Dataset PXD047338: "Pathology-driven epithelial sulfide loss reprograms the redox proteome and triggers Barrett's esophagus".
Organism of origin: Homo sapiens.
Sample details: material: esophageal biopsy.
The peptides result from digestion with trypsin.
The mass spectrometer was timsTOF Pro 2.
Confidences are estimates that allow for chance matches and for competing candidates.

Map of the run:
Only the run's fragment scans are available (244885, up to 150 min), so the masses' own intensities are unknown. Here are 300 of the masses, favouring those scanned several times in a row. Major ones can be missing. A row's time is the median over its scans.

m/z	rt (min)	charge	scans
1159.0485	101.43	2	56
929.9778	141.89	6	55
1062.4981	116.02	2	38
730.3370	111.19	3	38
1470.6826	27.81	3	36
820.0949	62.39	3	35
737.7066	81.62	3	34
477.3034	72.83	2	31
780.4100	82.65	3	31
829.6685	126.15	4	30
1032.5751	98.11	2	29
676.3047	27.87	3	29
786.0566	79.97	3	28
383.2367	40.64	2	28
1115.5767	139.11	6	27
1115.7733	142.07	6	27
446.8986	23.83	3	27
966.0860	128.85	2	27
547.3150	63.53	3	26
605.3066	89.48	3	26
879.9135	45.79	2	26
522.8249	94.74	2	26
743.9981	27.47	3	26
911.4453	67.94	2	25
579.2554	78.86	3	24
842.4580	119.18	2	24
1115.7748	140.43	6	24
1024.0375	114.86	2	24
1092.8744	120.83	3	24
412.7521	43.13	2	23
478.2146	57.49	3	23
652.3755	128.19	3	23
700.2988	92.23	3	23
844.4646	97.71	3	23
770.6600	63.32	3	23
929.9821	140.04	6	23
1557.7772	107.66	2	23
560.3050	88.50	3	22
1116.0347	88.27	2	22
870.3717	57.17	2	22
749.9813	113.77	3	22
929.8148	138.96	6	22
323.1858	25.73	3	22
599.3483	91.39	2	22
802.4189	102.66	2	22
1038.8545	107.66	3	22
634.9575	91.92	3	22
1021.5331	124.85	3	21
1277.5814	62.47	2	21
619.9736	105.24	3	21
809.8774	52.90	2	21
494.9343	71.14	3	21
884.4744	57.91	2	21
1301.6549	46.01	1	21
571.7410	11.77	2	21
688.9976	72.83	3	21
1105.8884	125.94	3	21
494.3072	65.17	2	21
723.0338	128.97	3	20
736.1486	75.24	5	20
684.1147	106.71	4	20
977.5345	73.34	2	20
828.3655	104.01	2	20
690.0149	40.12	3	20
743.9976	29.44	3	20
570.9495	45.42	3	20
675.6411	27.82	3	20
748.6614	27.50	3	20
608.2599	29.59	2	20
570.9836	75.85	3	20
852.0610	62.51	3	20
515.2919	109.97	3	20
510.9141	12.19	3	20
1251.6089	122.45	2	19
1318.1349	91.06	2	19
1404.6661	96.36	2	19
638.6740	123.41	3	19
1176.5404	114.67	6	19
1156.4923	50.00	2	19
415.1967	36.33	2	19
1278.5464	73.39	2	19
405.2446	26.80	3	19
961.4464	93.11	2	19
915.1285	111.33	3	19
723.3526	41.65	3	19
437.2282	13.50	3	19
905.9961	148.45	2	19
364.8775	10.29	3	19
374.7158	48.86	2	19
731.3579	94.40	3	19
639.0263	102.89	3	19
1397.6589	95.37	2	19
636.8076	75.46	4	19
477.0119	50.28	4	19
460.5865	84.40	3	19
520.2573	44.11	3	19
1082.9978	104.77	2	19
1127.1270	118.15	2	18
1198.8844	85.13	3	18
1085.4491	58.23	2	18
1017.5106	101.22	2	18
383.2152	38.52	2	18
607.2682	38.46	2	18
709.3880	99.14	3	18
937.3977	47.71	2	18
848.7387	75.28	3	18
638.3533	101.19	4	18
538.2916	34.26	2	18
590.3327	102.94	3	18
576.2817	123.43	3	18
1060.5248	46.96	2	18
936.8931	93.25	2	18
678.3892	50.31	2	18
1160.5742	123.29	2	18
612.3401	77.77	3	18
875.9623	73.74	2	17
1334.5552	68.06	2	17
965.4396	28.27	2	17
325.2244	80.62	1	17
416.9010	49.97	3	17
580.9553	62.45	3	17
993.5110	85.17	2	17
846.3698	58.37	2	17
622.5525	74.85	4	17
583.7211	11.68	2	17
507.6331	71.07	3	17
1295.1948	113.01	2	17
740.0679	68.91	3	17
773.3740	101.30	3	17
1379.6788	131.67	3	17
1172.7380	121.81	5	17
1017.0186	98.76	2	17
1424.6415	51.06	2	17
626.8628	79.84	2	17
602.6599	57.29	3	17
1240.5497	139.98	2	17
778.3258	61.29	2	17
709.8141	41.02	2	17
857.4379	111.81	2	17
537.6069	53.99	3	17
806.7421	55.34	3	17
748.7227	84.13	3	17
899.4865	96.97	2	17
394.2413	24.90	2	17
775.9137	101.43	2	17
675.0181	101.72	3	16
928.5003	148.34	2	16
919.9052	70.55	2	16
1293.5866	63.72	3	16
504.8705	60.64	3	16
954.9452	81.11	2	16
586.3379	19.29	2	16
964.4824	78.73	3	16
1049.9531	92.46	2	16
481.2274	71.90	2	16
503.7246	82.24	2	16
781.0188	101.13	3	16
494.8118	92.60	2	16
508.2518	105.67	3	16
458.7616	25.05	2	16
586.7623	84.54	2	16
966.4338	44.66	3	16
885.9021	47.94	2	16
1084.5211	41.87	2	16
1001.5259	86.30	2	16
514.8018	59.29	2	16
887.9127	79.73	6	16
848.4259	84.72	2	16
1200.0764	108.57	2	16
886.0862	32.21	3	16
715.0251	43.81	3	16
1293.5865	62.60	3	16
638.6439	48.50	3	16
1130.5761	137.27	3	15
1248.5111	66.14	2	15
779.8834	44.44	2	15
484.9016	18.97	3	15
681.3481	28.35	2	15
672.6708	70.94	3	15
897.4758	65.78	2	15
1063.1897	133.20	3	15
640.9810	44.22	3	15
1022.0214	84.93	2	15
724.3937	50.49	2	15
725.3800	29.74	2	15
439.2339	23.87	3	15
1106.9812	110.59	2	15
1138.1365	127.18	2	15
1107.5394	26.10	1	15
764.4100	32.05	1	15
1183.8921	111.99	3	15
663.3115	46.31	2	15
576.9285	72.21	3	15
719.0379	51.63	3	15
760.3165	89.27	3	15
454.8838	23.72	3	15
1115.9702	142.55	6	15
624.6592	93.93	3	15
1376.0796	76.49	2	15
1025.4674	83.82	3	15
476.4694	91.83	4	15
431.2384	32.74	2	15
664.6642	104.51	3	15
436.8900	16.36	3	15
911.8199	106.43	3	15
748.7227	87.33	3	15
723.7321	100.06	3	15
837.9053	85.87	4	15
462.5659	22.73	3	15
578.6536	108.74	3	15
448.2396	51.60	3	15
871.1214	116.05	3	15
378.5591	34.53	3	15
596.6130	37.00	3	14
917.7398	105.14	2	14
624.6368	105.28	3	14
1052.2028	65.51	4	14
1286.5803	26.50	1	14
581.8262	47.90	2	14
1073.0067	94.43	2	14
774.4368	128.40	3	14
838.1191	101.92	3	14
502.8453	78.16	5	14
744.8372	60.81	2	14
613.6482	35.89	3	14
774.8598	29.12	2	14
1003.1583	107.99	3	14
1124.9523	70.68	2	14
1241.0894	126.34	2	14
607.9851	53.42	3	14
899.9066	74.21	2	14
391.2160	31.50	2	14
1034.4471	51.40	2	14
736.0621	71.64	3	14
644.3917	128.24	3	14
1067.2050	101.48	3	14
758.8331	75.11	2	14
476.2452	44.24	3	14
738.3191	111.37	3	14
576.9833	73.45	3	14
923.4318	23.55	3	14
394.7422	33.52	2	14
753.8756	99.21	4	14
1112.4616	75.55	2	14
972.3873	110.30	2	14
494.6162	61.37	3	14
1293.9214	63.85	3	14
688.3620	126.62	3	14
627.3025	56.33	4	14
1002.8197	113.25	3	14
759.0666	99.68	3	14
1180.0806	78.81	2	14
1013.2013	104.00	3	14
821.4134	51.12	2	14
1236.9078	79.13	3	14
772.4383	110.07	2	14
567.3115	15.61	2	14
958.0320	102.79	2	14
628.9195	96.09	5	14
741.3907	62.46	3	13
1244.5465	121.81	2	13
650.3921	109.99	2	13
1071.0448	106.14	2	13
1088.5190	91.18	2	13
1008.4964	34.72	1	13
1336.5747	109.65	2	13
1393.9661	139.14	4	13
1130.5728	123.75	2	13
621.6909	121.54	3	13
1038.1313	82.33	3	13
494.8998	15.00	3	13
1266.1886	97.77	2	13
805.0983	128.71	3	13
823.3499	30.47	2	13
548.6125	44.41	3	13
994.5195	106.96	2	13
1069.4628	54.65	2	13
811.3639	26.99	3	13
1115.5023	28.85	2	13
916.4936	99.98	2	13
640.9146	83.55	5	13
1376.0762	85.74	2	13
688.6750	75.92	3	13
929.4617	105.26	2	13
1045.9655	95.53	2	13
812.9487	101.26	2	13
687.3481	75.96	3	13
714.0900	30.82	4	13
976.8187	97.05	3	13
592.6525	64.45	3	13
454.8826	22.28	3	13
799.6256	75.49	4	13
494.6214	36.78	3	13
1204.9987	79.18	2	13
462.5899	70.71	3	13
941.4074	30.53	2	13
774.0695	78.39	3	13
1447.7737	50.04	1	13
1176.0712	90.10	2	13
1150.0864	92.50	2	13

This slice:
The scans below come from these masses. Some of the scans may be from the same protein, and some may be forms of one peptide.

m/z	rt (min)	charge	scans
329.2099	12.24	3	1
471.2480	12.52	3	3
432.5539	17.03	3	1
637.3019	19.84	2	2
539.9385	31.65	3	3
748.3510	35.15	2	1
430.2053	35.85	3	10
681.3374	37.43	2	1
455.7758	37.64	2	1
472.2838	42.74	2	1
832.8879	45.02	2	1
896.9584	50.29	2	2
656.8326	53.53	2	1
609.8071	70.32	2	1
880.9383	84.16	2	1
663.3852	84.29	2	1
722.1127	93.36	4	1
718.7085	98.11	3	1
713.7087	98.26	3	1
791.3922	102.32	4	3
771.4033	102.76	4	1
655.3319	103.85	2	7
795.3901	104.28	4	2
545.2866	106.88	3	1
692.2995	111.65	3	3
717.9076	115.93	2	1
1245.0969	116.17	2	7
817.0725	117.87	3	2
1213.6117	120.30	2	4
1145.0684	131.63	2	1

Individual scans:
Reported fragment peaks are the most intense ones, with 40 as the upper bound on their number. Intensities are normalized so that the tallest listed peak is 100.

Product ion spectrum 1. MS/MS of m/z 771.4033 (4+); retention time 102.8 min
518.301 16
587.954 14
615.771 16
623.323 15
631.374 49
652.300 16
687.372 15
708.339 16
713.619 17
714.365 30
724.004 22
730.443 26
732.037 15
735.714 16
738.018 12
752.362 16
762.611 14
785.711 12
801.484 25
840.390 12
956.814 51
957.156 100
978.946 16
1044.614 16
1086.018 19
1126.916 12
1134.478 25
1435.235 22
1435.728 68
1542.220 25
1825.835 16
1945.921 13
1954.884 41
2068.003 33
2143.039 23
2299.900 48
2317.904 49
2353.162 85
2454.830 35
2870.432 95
What each peak is: 518.301: y5 | 631.374: y6 +L | 730.443: y7 +V | 801.484: y8 +A | 956.814: y25^3 | 2353.162: b20 | 957.156: y25^3+i
Match: LTPAQYDRYVNKDM(+15.99)SIQELAVLVSGQK (confidence 0.60)
Source protein: Periplakin (PPL, O60437), if the peptide is right

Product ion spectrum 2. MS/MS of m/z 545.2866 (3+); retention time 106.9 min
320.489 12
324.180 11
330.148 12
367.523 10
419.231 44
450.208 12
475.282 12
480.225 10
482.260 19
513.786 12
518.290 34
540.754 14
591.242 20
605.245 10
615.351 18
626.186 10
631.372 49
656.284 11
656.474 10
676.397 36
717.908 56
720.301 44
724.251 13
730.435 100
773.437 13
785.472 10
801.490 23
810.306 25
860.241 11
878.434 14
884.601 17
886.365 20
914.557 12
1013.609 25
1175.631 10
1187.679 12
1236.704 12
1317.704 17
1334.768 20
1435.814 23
What each peak is: 419.231: y4 | 518.290: y5 +V | 631.372: y6 +L | 730.435: y7 +V | 801.490: y8 +A | 914.557: y9 +L | 591.242: b5 | 720.301: b6 +E | 513.786: y10-17^2 | 656.284: b6-64
Match: DM(+15.99)SIQELAVLVSGQK (confidence 0.99)
Source protein: Periplakin (PPL, O60437)

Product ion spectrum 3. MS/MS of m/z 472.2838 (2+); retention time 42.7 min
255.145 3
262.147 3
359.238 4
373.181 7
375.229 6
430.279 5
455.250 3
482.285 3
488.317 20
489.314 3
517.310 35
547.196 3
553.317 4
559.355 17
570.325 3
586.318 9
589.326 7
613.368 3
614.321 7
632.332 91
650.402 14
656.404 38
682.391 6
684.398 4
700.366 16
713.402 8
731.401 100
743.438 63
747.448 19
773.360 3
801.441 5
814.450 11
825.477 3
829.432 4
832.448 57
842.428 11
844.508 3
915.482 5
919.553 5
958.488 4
What each peak is: 262.147: y2 +SR | 375.229: y3 +I | 488.317: y4 +L | 559.355: y5 +A | 656.404: y6 +P | 743.438: y7 +S | 825.477: y8-17
Match: TVSPALISR (confidence 0.95)
Source protein: Cullin-associated NEDD8-dissociated protein 1 (CAND1, Q86VP6)
Probable co-eluting peptide: LTVDSAIAR/2 at m/z 473.27, with 359.238: y3 | 517.310: y5 | 632.332: y6 | 731.401: y7 | 832.448: y8

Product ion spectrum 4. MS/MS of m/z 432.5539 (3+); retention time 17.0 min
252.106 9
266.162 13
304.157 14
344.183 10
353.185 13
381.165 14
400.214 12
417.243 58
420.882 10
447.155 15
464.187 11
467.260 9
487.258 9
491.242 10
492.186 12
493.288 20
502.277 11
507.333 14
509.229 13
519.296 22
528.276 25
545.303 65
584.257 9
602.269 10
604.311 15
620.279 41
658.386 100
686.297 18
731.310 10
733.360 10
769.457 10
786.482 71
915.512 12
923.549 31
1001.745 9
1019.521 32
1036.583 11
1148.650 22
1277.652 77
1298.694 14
What each peak is: 304.157: y2 +ER | 417.243: y3 +L | 545.303: y4 +Q | 658.386: y5 +L | 786.482: y6 +K | 923.549: y7 +H | 519.296: y8^2 +N | 400.214: y3-17 | 528.276: y4-17 | 769.457: y6-17 | 492.186: b4-18 | 620.279: b5-18 | 733.360: b6-18 | 266.162: internal HK | 493.288: internal NHKL
Match: EENHKLQLER (confidence 0.90)
Source protein: Periplakin (PPL, O60437)

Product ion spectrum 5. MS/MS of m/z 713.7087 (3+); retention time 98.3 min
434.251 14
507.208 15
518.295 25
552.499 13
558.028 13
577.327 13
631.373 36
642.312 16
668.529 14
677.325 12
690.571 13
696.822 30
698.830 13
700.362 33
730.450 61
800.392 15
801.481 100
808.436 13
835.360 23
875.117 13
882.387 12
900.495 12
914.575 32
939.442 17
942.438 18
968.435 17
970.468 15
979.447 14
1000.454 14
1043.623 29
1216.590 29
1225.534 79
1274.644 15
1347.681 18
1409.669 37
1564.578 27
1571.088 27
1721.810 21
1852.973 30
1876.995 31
Relative to scan 2, the neutral mass is about 505.27 Da heavier. Shared peaks include that scan's y5, y6, y7, y8 and y9.
What each peak is: 518.295: y5 | 631.373: y6 +L | 730.450: y7 +V | 801.481: y8 +A | 914.575: y9 +L | 1043.623: y10 +E | 1876.995: y17 | 968.435: b8 | 1225.534: b10 +QE | 1409.669: b12 +LA | 577.327: y11-18^2 | 808.436: y15-18^2 | 696.822: b12-17^2
Match: YVN(+0.98)KDM(+15.99)SIQELAVLVSGQK (confidence 0.75); YVNKDM(+15.99)SIQELAVLVSGQK at M+1 (confidence 0.05)
Source protein: Periplakin (PPL, O60437), if the peptide is right

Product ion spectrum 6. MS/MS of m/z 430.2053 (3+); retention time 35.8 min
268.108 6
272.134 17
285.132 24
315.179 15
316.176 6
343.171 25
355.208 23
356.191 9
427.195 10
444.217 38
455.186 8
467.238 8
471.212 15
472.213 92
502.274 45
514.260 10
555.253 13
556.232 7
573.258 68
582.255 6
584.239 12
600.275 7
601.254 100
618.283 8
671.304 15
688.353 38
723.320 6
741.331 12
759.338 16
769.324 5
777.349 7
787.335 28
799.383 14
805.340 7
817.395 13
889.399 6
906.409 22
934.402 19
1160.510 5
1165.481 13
What each peak is: nothing assigned
Match: no confident match

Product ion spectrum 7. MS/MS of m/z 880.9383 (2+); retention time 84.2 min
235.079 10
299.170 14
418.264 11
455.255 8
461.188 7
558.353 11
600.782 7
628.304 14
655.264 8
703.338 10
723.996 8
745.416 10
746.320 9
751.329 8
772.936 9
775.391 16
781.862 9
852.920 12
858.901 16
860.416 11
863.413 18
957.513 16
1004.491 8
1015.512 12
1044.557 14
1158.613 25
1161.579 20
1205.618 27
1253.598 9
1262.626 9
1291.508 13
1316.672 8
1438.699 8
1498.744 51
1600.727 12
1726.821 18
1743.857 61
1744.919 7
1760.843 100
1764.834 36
What each peak is: 745.416: y6 | 1262.626: y10 | 299.170: b3 +LNA | 628.304: b6 +AEE
Match: LNAAEEM(+15.99)LQQELLSR (confidence 0.90)
Source protein: Liprin-beta-2 (PPFIBP2, Q8ND30)

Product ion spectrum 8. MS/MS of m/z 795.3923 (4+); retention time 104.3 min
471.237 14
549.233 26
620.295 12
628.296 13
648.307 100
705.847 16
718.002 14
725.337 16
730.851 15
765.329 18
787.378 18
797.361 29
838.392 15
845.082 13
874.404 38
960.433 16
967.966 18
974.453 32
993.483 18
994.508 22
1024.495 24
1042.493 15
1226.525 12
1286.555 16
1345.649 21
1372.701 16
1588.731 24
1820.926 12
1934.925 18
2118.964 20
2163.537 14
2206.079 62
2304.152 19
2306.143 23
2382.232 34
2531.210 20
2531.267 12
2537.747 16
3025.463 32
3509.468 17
What each peak is: 993.483: y8 | 1934.925: y16 | 967.966: y16^2 | 1024.495: y17^2 +L | 2206.079: y19 +SA | 2531.267: y22 +PEV | 549.233: b4 | 648.307: b5 +V | 874.404: b7 +PE | 1042.493: b9-18
Match: RDNYVPEVSALDQEIIEVDPDTKEM(+31.99)LK (confidence 0.35)
Source protein: Small ribosomal subunit protein eS17 (RPS17, P08708), if the peptide is right

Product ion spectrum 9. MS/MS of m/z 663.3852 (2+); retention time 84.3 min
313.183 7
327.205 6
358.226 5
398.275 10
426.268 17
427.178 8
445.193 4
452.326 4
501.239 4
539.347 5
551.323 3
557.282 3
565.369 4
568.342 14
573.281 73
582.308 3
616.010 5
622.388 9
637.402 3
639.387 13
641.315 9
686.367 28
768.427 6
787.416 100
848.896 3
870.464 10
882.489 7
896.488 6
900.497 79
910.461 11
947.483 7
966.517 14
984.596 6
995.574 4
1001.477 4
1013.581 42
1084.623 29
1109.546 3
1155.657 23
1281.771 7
What each peak is: 573.281: y5 | 686.367: y6 +I | 787.416: y7 +T | 900.497: y8 +L | 1013.581: y9 +L | 1084.623: y10 +A | 1155.657: y11 +A | 313.183: b4 | 426.268: b5 +L | 539.347: b6 +L | 882.489: y8-18 | 995.574: y9-18 | 622.388: b7-18 | 398.275: a5 | 427.178: internal PEAE
Match: AVAALLTIPEAEK (confidence 0.99)
Source protein: Cullin-associated NEDD8-dissociated protein 1 (CAND1, Q86VP6)

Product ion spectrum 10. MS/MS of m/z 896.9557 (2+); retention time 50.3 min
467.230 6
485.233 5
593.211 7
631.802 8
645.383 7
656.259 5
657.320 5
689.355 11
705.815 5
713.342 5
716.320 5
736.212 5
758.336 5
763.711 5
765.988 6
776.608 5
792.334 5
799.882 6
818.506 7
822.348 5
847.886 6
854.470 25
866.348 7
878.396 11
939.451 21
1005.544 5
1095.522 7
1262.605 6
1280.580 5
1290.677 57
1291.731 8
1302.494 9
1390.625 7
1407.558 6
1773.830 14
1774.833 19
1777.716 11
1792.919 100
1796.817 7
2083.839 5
What each peak is: 854.470: y8 | 1290.677: y13 | 689.355: y14^2 +S | 657.320: b8 | 939.451: b11 +PGQ | 485.233: b6-18 | 1792.919: prec
Match: SLGSASPGPGQPPLSSPTR (confidence 0.60)
Source protein: Palmitoyltransferase ZDHHC5 (ZDHHC5, Q9C0B5), if the peptide is right

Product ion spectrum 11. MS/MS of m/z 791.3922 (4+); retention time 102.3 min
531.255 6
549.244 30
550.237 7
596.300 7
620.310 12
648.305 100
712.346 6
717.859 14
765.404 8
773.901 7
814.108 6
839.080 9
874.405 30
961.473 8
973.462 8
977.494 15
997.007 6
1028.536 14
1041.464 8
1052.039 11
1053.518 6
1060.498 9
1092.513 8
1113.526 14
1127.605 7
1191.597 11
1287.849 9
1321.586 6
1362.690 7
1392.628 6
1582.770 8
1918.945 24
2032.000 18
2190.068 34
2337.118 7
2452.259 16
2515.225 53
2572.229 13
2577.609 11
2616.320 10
What each peak is: 765.404: y6 | 977.494: y8 +PD | 1092.513: y9 +D | 1191.597: y10 +V | 596.300: y10^2 | 773.901: y13^2 +IIE | 1918.945: y16 +DQE | 2032.000: y17 +L | 1052.039: y18^2 +A | 2190.068: y19 +S | 2515.225: y22 +PEV | 839.080: y22^3 | 549.244: b4 | 648.305: b5 +V | 874.405: b7 +PE | 973.462: b8 +V | 1060.498: b9 +S | 1113.526: b10-18 | 620.310: a5
Match: RDNYVPEVSALDQEIIEVDPDTKEM(+15.99)LK (confidence 0.90)
Source protein: Small ribosomal subunit protein eS17 (RPS17, P08708)

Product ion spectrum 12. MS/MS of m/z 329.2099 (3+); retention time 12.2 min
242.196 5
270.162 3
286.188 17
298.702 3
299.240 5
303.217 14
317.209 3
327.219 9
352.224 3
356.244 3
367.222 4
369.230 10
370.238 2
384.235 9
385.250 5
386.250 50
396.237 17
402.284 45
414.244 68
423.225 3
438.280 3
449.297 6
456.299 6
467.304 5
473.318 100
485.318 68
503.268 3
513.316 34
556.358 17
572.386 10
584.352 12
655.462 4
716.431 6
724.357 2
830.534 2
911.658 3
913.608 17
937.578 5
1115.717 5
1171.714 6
What each peak is: 303.217: y2 +KR | 402.284: y3 +V | 473.318: y4 +A | 572.386: y5 +V | 716.431: y7 +GS | 327.219: b3 +RLG | 414.244: b4 +S | 513.316: b5 +V | 584.352: b6 +A | 286.188: y2-17 | 385.250: y3-17 | 456.299: y4-17 | 396.237: b4-18 | 242.196: a2 | 386.250: a4 | 485.318: a5 | 556.358: a6
Match: RLGSVAVKR (confidence 0.99)
Source protein: Periplakin (PPL, O60437)

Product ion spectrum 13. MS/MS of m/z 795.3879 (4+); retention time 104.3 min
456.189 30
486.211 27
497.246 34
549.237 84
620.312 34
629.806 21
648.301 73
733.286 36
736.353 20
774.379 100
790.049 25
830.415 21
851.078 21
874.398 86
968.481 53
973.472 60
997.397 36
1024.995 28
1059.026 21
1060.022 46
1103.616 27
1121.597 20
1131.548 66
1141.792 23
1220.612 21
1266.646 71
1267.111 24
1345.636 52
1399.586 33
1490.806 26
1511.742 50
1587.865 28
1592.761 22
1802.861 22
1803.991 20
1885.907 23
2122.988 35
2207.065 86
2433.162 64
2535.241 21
What each peak is: 497.246: y8^2 | 1060.022: y18^2 | 1511.742: y26^2 | 549.237: b4 | 648.301: b5 +V | 874.398: b7 +PE | 973.472: b8 +V | 1131.548: b10 +SA | 1802.861: y15-17 | 620.312: a5
Match: RDNYVPEVSALDQEIIEVDPDTKEM(+31.99)LK (confidence 0.35)
Source protein: Small ribosomal subunit protein eS17 (RPS17, P08708), if the peptide is right

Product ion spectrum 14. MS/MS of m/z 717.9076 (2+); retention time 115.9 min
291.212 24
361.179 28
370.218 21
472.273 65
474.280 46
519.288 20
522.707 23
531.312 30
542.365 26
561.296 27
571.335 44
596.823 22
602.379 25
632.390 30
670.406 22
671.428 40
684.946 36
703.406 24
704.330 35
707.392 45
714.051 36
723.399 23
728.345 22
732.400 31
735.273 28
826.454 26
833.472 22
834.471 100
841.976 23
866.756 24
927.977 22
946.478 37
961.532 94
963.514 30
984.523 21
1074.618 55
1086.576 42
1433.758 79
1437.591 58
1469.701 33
What each peak is: 472.273: y4 | 571.335: y5 +V | 670.406: y6 +V | 833.472: y7 +Y | 961.532: y8 +Q | 1074.618: y9 +L | 361.179: b3 +FNV | 474.280: b4 +L | 963.514: b8
Match: FNVLQYVVPEVK (confidence 0.99)
Source protein: Eukaryotic translation initiation factor 3 subunit A (EIF3A, Q14152)

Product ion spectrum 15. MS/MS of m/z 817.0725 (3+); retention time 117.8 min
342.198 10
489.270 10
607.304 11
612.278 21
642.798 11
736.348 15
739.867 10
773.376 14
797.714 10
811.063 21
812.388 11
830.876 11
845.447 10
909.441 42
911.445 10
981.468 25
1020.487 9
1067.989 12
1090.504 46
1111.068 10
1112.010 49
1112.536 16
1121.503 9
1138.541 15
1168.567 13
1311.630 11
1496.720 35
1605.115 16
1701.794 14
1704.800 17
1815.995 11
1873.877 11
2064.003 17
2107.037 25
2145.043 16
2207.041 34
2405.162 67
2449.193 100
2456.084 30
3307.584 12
What each peak is: nothing assigned
Match: unknown

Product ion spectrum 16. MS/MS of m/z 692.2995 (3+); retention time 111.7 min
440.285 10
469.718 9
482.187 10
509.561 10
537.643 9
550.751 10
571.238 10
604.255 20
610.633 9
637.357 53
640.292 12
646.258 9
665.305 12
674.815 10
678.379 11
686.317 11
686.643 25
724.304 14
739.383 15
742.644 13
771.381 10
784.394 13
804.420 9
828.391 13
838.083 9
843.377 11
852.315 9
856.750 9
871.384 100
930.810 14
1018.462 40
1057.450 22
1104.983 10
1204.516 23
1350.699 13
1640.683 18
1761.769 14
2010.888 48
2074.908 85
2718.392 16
What each peak is: 784.394: y6 | 1018.462: y8 +M(+15.99)S | 724.304: b6 | 871.384: b7 +F | 1057.450: b8 +W | 646.258: b10^2 +M(+15.99)S | 843.377: a7 | 686.317: prec-18^3 | 686.643: prec-17^3 | 2074.908: prec
Match: RHEDGEFWM(+15.99)SFSDFLR (confidence 0.90)
Source protein: Calpain-2 catalytic subunit (CAPN2, P17655)

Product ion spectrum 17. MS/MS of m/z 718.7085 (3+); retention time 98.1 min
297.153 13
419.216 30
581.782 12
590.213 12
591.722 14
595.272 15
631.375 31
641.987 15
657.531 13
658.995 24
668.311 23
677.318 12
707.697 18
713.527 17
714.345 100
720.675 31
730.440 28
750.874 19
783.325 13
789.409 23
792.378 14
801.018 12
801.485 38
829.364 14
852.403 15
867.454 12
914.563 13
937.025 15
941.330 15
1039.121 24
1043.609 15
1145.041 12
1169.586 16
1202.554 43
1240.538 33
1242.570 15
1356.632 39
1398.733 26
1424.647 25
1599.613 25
What each peak is: 419.216: y4 | 631.375: y6 +LV | 730.440: y7 +V | 801.485: y8 +A | 914.563: y9 +L | 1043.609: y10 +E | 783.325: b6 | 1240.538: b10 | 677.318: b11^2 +L | 1424.647: b12 +A | 668.311: b11-18^2
Match: YVNKDM(+31.99)SIQELAVLVSGQK (confidence 0.35)
Source protein: Periplakin (PPL, O60437), if the peptide is right

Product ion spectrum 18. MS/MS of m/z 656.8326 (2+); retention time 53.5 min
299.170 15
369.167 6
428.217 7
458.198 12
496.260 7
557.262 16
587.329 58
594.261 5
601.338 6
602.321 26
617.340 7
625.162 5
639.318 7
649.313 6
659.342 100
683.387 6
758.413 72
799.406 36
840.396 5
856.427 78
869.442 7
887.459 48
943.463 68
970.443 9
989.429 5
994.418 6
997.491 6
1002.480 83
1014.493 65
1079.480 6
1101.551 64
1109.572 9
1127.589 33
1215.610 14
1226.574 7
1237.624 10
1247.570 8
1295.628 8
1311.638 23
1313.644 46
What each peak is: 587.329: y5 | 799.406: y7 +PD | 856.427: y8 +G | 943.463: y9 +S | 1014.493: y10 +A | 1127.589: y11 +L | 299.170: b3 +GQL | 1109.572: y11-18 | 1237.624: y12-18
Match: GQLASGPDPAFPR (confidence 0.99)
Source protein: Dual oxidase 1 (DUOX1, Q9NRD9) (or a close relative)

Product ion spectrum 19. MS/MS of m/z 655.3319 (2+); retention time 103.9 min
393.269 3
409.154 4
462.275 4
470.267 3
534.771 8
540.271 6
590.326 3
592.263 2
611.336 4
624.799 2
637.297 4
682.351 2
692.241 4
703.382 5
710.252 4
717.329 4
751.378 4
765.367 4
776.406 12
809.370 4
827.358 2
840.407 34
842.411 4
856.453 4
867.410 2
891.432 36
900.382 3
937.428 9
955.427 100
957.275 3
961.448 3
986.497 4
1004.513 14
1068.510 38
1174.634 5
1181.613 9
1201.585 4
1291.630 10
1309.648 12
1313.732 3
What each peak is: 840.407: y6 | 955.427: y7 +D | 1068.510: y8 +I | 534.771: y8^2 | 1181.613: y9 +L | 470.267: b5 | 637.297: y5-17 | 937.428: y7-18 | 1174.634: y10-64 | 900.382: b8-17 | 409.154: internal NM(+15.99)F
Match: AGLIDWNM(+15.99)FVK (confidence 0.90)
Source protein: Periplakin (PPL, O60437)

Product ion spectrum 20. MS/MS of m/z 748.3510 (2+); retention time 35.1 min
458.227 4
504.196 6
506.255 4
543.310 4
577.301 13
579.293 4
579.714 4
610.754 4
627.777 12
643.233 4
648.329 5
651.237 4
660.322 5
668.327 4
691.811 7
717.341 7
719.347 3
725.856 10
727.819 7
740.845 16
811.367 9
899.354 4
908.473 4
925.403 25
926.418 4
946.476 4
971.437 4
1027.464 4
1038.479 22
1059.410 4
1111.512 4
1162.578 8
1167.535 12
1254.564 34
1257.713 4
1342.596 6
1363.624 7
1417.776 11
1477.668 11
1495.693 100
What each peak is: 506.255: y4 | 577.301: y5 +A | 648.329: y6 +A | 811.367: y7 +M(+31.99) | 925.403: y8 +N | 1038.479: y9 +I | 1167.535: y10 +E | 1254.564: y11 +S | 627.777: y11^2 | 691.811: y12^2 +Q | 458.227: b4 | 668.327: b6-17
Match: LQSEINM(+31.99)AATETR (confidence 0.90)
Source protein: Periplakin (PPL, O60437)

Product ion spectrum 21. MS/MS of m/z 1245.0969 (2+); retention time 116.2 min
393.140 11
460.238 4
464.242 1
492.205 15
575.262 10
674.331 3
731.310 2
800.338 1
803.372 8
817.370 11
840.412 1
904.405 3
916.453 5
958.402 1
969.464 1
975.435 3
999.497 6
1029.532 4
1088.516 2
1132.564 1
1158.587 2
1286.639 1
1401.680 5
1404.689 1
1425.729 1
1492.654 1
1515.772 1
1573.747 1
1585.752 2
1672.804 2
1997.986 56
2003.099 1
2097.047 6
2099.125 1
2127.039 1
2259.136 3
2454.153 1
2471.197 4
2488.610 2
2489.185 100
What each peak is: 460.238: y4 | 575.262: y5 +D | 674.331: y6 +V | 803.372: y7 +E | 916.453: y8 +I | 1029.532: y9 +I | 1158.587: y10 +E | 1286.639: y11 +Q | 1401.680: y12 +D | 1672.804: y15 +SAL | 1997.986: y18 +PEV | 999.497: y18^2 | 2097.047: y19 +V | 393.140: b3 +DNY | 492.205: b4 +V | 817.370: b7 +PEV | 904.405: b8 +S | 975.435: b9 +A | 1088.516: b10 +L | 1573.747: b14 | 2127.039: b19 | 800.338: b7-17 | 958.402: b9-17 | 2489.185: prec
Match: DNYVPEVSALDQEIIEVDPDTK (confidence 0.99)
Source protein: Small ribosomal subunit protein eS17 (RPS17, P08708)

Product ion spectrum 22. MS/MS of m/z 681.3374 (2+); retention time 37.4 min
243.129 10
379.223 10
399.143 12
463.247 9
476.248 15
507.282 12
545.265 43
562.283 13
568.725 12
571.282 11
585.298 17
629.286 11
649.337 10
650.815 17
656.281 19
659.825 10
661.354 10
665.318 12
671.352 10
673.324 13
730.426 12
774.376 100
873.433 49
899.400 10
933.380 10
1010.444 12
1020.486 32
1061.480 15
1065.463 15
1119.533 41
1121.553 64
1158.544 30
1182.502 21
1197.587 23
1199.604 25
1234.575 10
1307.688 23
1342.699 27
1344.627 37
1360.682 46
What each peak is: 545.265: y5 | 673.324: y6 +Q | 774.376: y7 +T | 873.433: y8 +V | 1020.486: y9 +M(+15.99) | 1119.533: y10 +V | 671.352: b6-18 | 649.337: prec-64^2
Match: EIVM(+15.99)VTQGPSER (confidence 0.99)
Source protein: Liprin-beta-2 (PPFIBP2, Q8ND30)

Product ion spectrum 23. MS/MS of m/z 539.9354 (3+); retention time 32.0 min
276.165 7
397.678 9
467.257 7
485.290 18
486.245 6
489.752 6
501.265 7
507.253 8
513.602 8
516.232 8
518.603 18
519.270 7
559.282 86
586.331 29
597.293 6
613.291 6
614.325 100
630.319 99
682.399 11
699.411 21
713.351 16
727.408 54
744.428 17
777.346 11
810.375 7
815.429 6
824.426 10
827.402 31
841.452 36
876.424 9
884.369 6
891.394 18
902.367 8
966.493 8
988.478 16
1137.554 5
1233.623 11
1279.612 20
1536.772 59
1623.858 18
What each peak is: 276.165: y2 +TR | 559.282: y5 +AT(-18.01)E | 630.319: y6 +A | 777.346: y7 +M(+15.99) | 891.394: y8 +N | 485.290: b4 | 614.325: b5 +E | 727.408: b6 +I | 841.452: b7 +N | 988.478: b8 +M(+15.99) | 613.291: y6-17 | 827.402: y8-64 | 597.293: b5-17 | 824.426: b7-17 | 713.351: b13-18^2 | 586.331: a5 | 699.411: a6 | 518.603: prec-64^3
Match: RLQSEINM(+15.99)AAT(-18.01)ETR (confidence 0.45); RLQSEINM(+15.99)AATE(-18.01)TR (confidence 0.40)
Source protein: Periplakin (PPL, O60437)

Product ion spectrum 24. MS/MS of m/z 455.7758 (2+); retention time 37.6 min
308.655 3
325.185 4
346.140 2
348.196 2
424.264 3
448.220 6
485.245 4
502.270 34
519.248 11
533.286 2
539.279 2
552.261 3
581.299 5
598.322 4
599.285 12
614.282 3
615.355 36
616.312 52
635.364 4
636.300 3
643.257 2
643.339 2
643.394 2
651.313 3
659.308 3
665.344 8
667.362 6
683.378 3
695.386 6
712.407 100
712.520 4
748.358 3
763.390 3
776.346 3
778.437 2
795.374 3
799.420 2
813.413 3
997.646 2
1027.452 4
What each peak is: 502.270: y4 | 615.355: y5 +L | 712.407: y6 +P | 485.245: y4-17 | 598.322: y5-17 | 695.386: y6-17 | 348.196: y6-17^2 | 325.185: internal PLN
Match: VVPLNVNR (confidence 0.90)
Source protein: Transmembrane protease serine 11A (TMPRSS11A, Q6ZMR5)

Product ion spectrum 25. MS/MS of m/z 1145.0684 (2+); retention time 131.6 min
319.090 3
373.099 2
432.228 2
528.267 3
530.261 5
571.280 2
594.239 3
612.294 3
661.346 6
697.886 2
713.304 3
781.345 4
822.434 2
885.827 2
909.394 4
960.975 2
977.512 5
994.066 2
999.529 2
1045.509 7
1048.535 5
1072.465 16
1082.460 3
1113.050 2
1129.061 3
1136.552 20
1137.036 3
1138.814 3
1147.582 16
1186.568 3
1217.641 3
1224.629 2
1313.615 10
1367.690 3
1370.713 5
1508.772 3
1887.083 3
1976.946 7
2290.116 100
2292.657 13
What each peak is: 432.228: y3 +EQR | 781.345: y6 +DSF | 909.394: y7 +Q | 1072.465: y8 +Y | 1313.615: y10 +QI | 661.346: b6 | 1217.641: b11 | 1508.772: b13 +YQ | 530.261: b5-18 | 1113.050: prec-64^2 | 1136.552: prec-17^2
Match: SLLSM(+15.99)LSDLQIYQDSFEQR (confidence 0.90)
Source protein: Cullin-4B (CUL4B, Q13620)

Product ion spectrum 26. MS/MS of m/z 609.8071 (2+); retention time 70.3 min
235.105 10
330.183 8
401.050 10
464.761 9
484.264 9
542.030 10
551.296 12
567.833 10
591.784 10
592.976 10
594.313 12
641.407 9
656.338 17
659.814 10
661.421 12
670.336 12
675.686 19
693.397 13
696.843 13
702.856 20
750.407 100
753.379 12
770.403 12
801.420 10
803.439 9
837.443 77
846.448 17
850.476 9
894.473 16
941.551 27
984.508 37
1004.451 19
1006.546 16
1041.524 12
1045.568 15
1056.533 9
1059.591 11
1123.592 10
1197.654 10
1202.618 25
What each peak is: 594.313: y6 | 693.397: y7 +V | 750.407: y8 +G | 837.443: y9 +S | 984.508: y10 +F | 235.105: b2 +YA
Match: YAFSGVAFTGAK (confidence 0.90)
Source protein: Thymidylate kinase (DTYMK, P23919)

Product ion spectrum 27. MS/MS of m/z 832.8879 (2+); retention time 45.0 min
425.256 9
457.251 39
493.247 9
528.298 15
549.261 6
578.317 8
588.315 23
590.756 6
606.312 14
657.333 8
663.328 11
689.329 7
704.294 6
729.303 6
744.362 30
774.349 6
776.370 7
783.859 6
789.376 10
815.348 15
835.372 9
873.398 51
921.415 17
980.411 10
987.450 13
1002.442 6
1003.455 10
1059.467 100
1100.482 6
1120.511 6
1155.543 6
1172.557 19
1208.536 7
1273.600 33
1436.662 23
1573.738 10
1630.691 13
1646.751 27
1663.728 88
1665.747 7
What each peak is: 457.251: y4 | 528.298: y5 +A | 657.333: y6 +E | 744.362: y7 +S | 873.398: y8 +E | 1002.442: y9 +E | 1059.467: y10 +G | 1172.557: y11 +L | 1273.600: y12 +T | 1436.662: y13 +Y | 606.312: b5 | 663.328: b6 +G | 921.415: b8 +EE | 1208.536: b11 +SEA | 1155.543: y11-17 | 774.349: y14-18^2 | 578.317: a5
Match: VEYTLGEESEAPGQR (confidence 0.99)
Source protein: Eukaryotic translation initiation factor 4 gamma 1 (EIF4G1, Q04637)

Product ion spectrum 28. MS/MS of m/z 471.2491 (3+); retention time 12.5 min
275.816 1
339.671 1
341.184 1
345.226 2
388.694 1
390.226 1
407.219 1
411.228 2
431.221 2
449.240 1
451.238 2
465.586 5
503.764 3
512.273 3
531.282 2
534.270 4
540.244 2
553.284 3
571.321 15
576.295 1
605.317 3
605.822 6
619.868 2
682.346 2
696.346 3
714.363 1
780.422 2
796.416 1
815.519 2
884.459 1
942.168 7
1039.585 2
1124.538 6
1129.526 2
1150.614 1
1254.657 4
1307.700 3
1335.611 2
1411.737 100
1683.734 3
What each peak is: 345.226: y3 +GLR | 571.321: y5 +PE | 1039.585: y9 | 534.270: b9^2 | 1124.538: b10 +G | 682.346: y6-17 | 341.184: y6-18^2 | 1150.614: y10-18 | 576.295: y10-17^2 | 1307.700: y11-17 | 696.346: b6-17 | 1411.737: prec
Match: SRERPSQPEGLR (confidence 0.90)
Source protein: Eukaryotic translation initiation factor 4 gamma 1 (EIF4G1, Q04637)

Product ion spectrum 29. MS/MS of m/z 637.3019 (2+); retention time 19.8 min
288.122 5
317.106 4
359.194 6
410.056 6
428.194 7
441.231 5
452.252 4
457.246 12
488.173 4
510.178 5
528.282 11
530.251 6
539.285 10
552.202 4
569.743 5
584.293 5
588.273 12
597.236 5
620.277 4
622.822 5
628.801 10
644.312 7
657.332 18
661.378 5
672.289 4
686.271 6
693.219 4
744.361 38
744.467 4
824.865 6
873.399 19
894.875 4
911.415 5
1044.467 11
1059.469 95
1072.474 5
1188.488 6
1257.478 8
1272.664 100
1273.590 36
Relative to scan 27, this peptide measures about 391.17 Da lighter. Recurring here: that scan's y4, y6, y7, y8 and y10. Shifted by that mass: that scan's b8 to 530.251 (b5 here).
What each peak is: 457.246: y4 | 528.282: y5 +A | 657.332: y6 +E | 744.361: y7 +S | 873.399: y8 +E | 1059.469: y10 +GE | 530.251: b5 | 428.194: y8-18^2 | 628.801: prec-17^2 | 1273.590: prec
Match: TLGEESEAPGQR (confidence 0.99)
Source protein: Eukaryotic translation initiation factor 4 gamma 1 (EIF4G1, Q04637)

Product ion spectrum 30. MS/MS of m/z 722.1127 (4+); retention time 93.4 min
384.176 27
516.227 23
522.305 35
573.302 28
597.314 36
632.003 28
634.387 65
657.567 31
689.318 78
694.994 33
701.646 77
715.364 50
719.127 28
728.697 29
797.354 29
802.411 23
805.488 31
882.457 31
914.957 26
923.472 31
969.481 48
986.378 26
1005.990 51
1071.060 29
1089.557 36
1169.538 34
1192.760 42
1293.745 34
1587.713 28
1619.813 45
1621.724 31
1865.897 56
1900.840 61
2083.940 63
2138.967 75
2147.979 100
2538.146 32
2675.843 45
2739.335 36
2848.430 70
What each peak is: 634.387: y5 | 573.302: y16^3 | 923.472: y17^2 +Q | 597.314: b5 | 882.457: b8 +LDG | 969.481: b9 +S | 1865.897: b18 | 2138.967: b21 +TN(+0.98)G | 2739.335: b26 | 914.957: y17-17^2
Match: KIEPELDGSAQVTSHDASTN(+0.98)GLINFIK (confidence 0.50); KIEPELDGSAQ(+0.98)VTSHDASTNGLINFIK (confidence 0.20); KIEPELDGSAQVTSHDASTNGLINFIK at M+1 (confidence 0.05)
Source protein: Glucose-6-phosphate isomerase (GPI, P06744), if the peptide is right

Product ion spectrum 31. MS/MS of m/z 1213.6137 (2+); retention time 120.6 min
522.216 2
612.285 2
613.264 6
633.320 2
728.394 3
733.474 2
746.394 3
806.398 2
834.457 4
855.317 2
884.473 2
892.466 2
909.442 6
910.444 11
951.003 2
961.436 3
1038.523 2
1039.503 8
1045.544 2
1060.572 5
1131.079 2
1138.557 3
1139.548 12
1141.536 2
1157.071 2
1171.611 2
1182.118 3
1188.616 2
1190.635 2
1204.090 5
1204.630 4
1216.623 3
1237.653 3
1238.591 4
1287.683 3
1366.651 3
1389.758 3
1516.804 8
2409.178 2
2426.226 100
What each peak is: 613.264: y5 | 910.444: y8 +PTV | 1139.548: y10 +TQ | 1238.591: y11 +V | 1366.651: y12 +Q | 1157.071: y21^2 | 633.320: b6 | 746.394: b7 +L | 1060.572: b10 +SNL | 1188.616: b11 +Q | 1287.683: b12 +V | 1516.804: b14 +TQ | 728.394: b7-18 | 1171.611: b11-17 | 1204.630: prec-18^2 | 2426.226: prec
Match: LLDFGSLSNLQVTQPTVGM(+15.99)N(+0.98)FK (confidence 0.80)
Source protein: Small ribosomal subunit protein eS17 (RPS17, P08708), if the peptide is right

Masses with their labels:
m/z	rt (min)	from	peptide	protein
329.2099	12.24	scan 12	RLGSVAVKR	PPL
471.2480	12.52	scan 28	SRERPSQPEGLR	EIF4G1
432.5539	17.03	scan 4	EENHKLQLER	PPL
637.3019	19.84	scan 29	TLGEESEAPGQR	EIF4G1
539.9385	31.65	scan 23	RLQSEINM(+15.99)AAT(-18.01)ETR (site uncertain)	PPL
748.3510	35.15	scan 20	LQSEINM(+31.99)AATETR	PPL
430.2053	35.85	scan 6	unknown	-
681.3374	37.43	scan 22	EIVM(+15.99)VTQGPSER	PPFIBP2
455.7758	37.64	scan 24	VVPLNVNR	TMPRSS11A
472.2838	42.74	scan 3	TVSPALISR	CAND1
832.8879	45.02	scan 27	VEYTLGEESEAPGQR	EIF4G1
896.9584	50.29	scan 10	SLGSASPGPGQPPLSSPTR (uncertain)	ZDHHC5, if the peptide is right
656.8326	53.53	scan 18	GQLASGPDPAFPR	DUOX1 (or a close relative)
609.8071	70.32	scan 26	YAFSGVAFTGAK	DTYMK
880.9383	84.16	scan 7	LNAAEEM(+15.99)LQQELLSR	PPFIBP2
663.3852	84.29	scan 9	AVAALLTIPEAEK	CAND1
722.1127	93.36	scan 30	KIEPELDGSAQVTSHDASTN(+0.98)GLINFIK (only a guess)	GPI, if the peptide is right
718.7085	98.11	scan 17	YVNKDM(+31.99)SIQELAVLVSGQK (only a guess)	PPL, if the peptide is right
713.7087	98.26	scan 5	YVN(+0.98)KDM(+15.99)SIQELAVLVSGQK (uncertain)	PPL, if the peptide is right
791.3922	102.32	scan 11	RDNYVPEVSALDQEIIEVDPDTKEM(+15.99)LK	RPS17
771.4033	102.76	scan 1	LTPAQYDRYVNKDM(+15.99)SIQELAVLVSGQK (uncertain)	PPL, if the peptide is right
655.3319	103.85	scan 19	AGLIDWNM(+15.99)FVK	PPL
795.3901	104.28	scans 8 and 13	RDNYVPEVSALDQEIIEVDPDTKEM(+31.99)LK (only a guess)	RPS17, if the peptide is right
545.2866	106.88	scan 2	DM(+15.99)SIQELAVLVSGQK	PPL
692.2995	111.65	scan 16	RHEDGEFWM(+15.99)SFSDFLR	CAPN2
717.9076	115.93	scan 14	FNVLQYVVPEVK	EIF3A
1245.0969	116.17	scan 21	DNYVPEVSALDQEIIEVDPDTK	RPS17
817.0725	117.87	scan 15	unknown	-
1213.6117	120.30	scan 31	LLDFGSLSNLQVTQPTVGM(+15.99)N(+0.98)FK (uncertain)	RPS17, if the peptide is right
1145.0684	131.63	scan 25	SLLSM(+15.99)LSDLQIYQDSFEQR	CUL4B

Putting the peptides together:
- Scans 2, 4, 12, 19, 20 and 23: 6 peptides of Periplakin (PPL, O60437). These scans cover residues 1563-1572, 1581-1594, 1639-1647, 1677-1687 and 1742-1756 of its 1756 residues. Scans 1, 5 and 17 may belong here too.
- Scans 3 and 9: 2 peptides of Cullin-associated NEDD8-dissociated protein 1 (CAND1, Q86VP6). These scans cover residues 374-382 and 1179-1191 of its 1230 residues.
- Scans 7 and 22: 2 peptides of Liprin-beta-2 (PPFIBP2, Q8ND30). These scans cover residues 153-167 and 315-326 of its 876 residues.
- Scans 11 and 21: 2 peptides of Small ribosomal subunit protein eS17 (RPS17, P08708). These scans cover residues 81-107 of its 135 residues. Scans 8, 13 and 31 may belong here too.
- Scans 27, 28 and 29: 3 peptides of Eukaryotic translation initiation factor 4 gamma 1 (EIF4G1, Q04637). These scans cover residues 1194-1205 and 1422-1436 of its 1599 residues.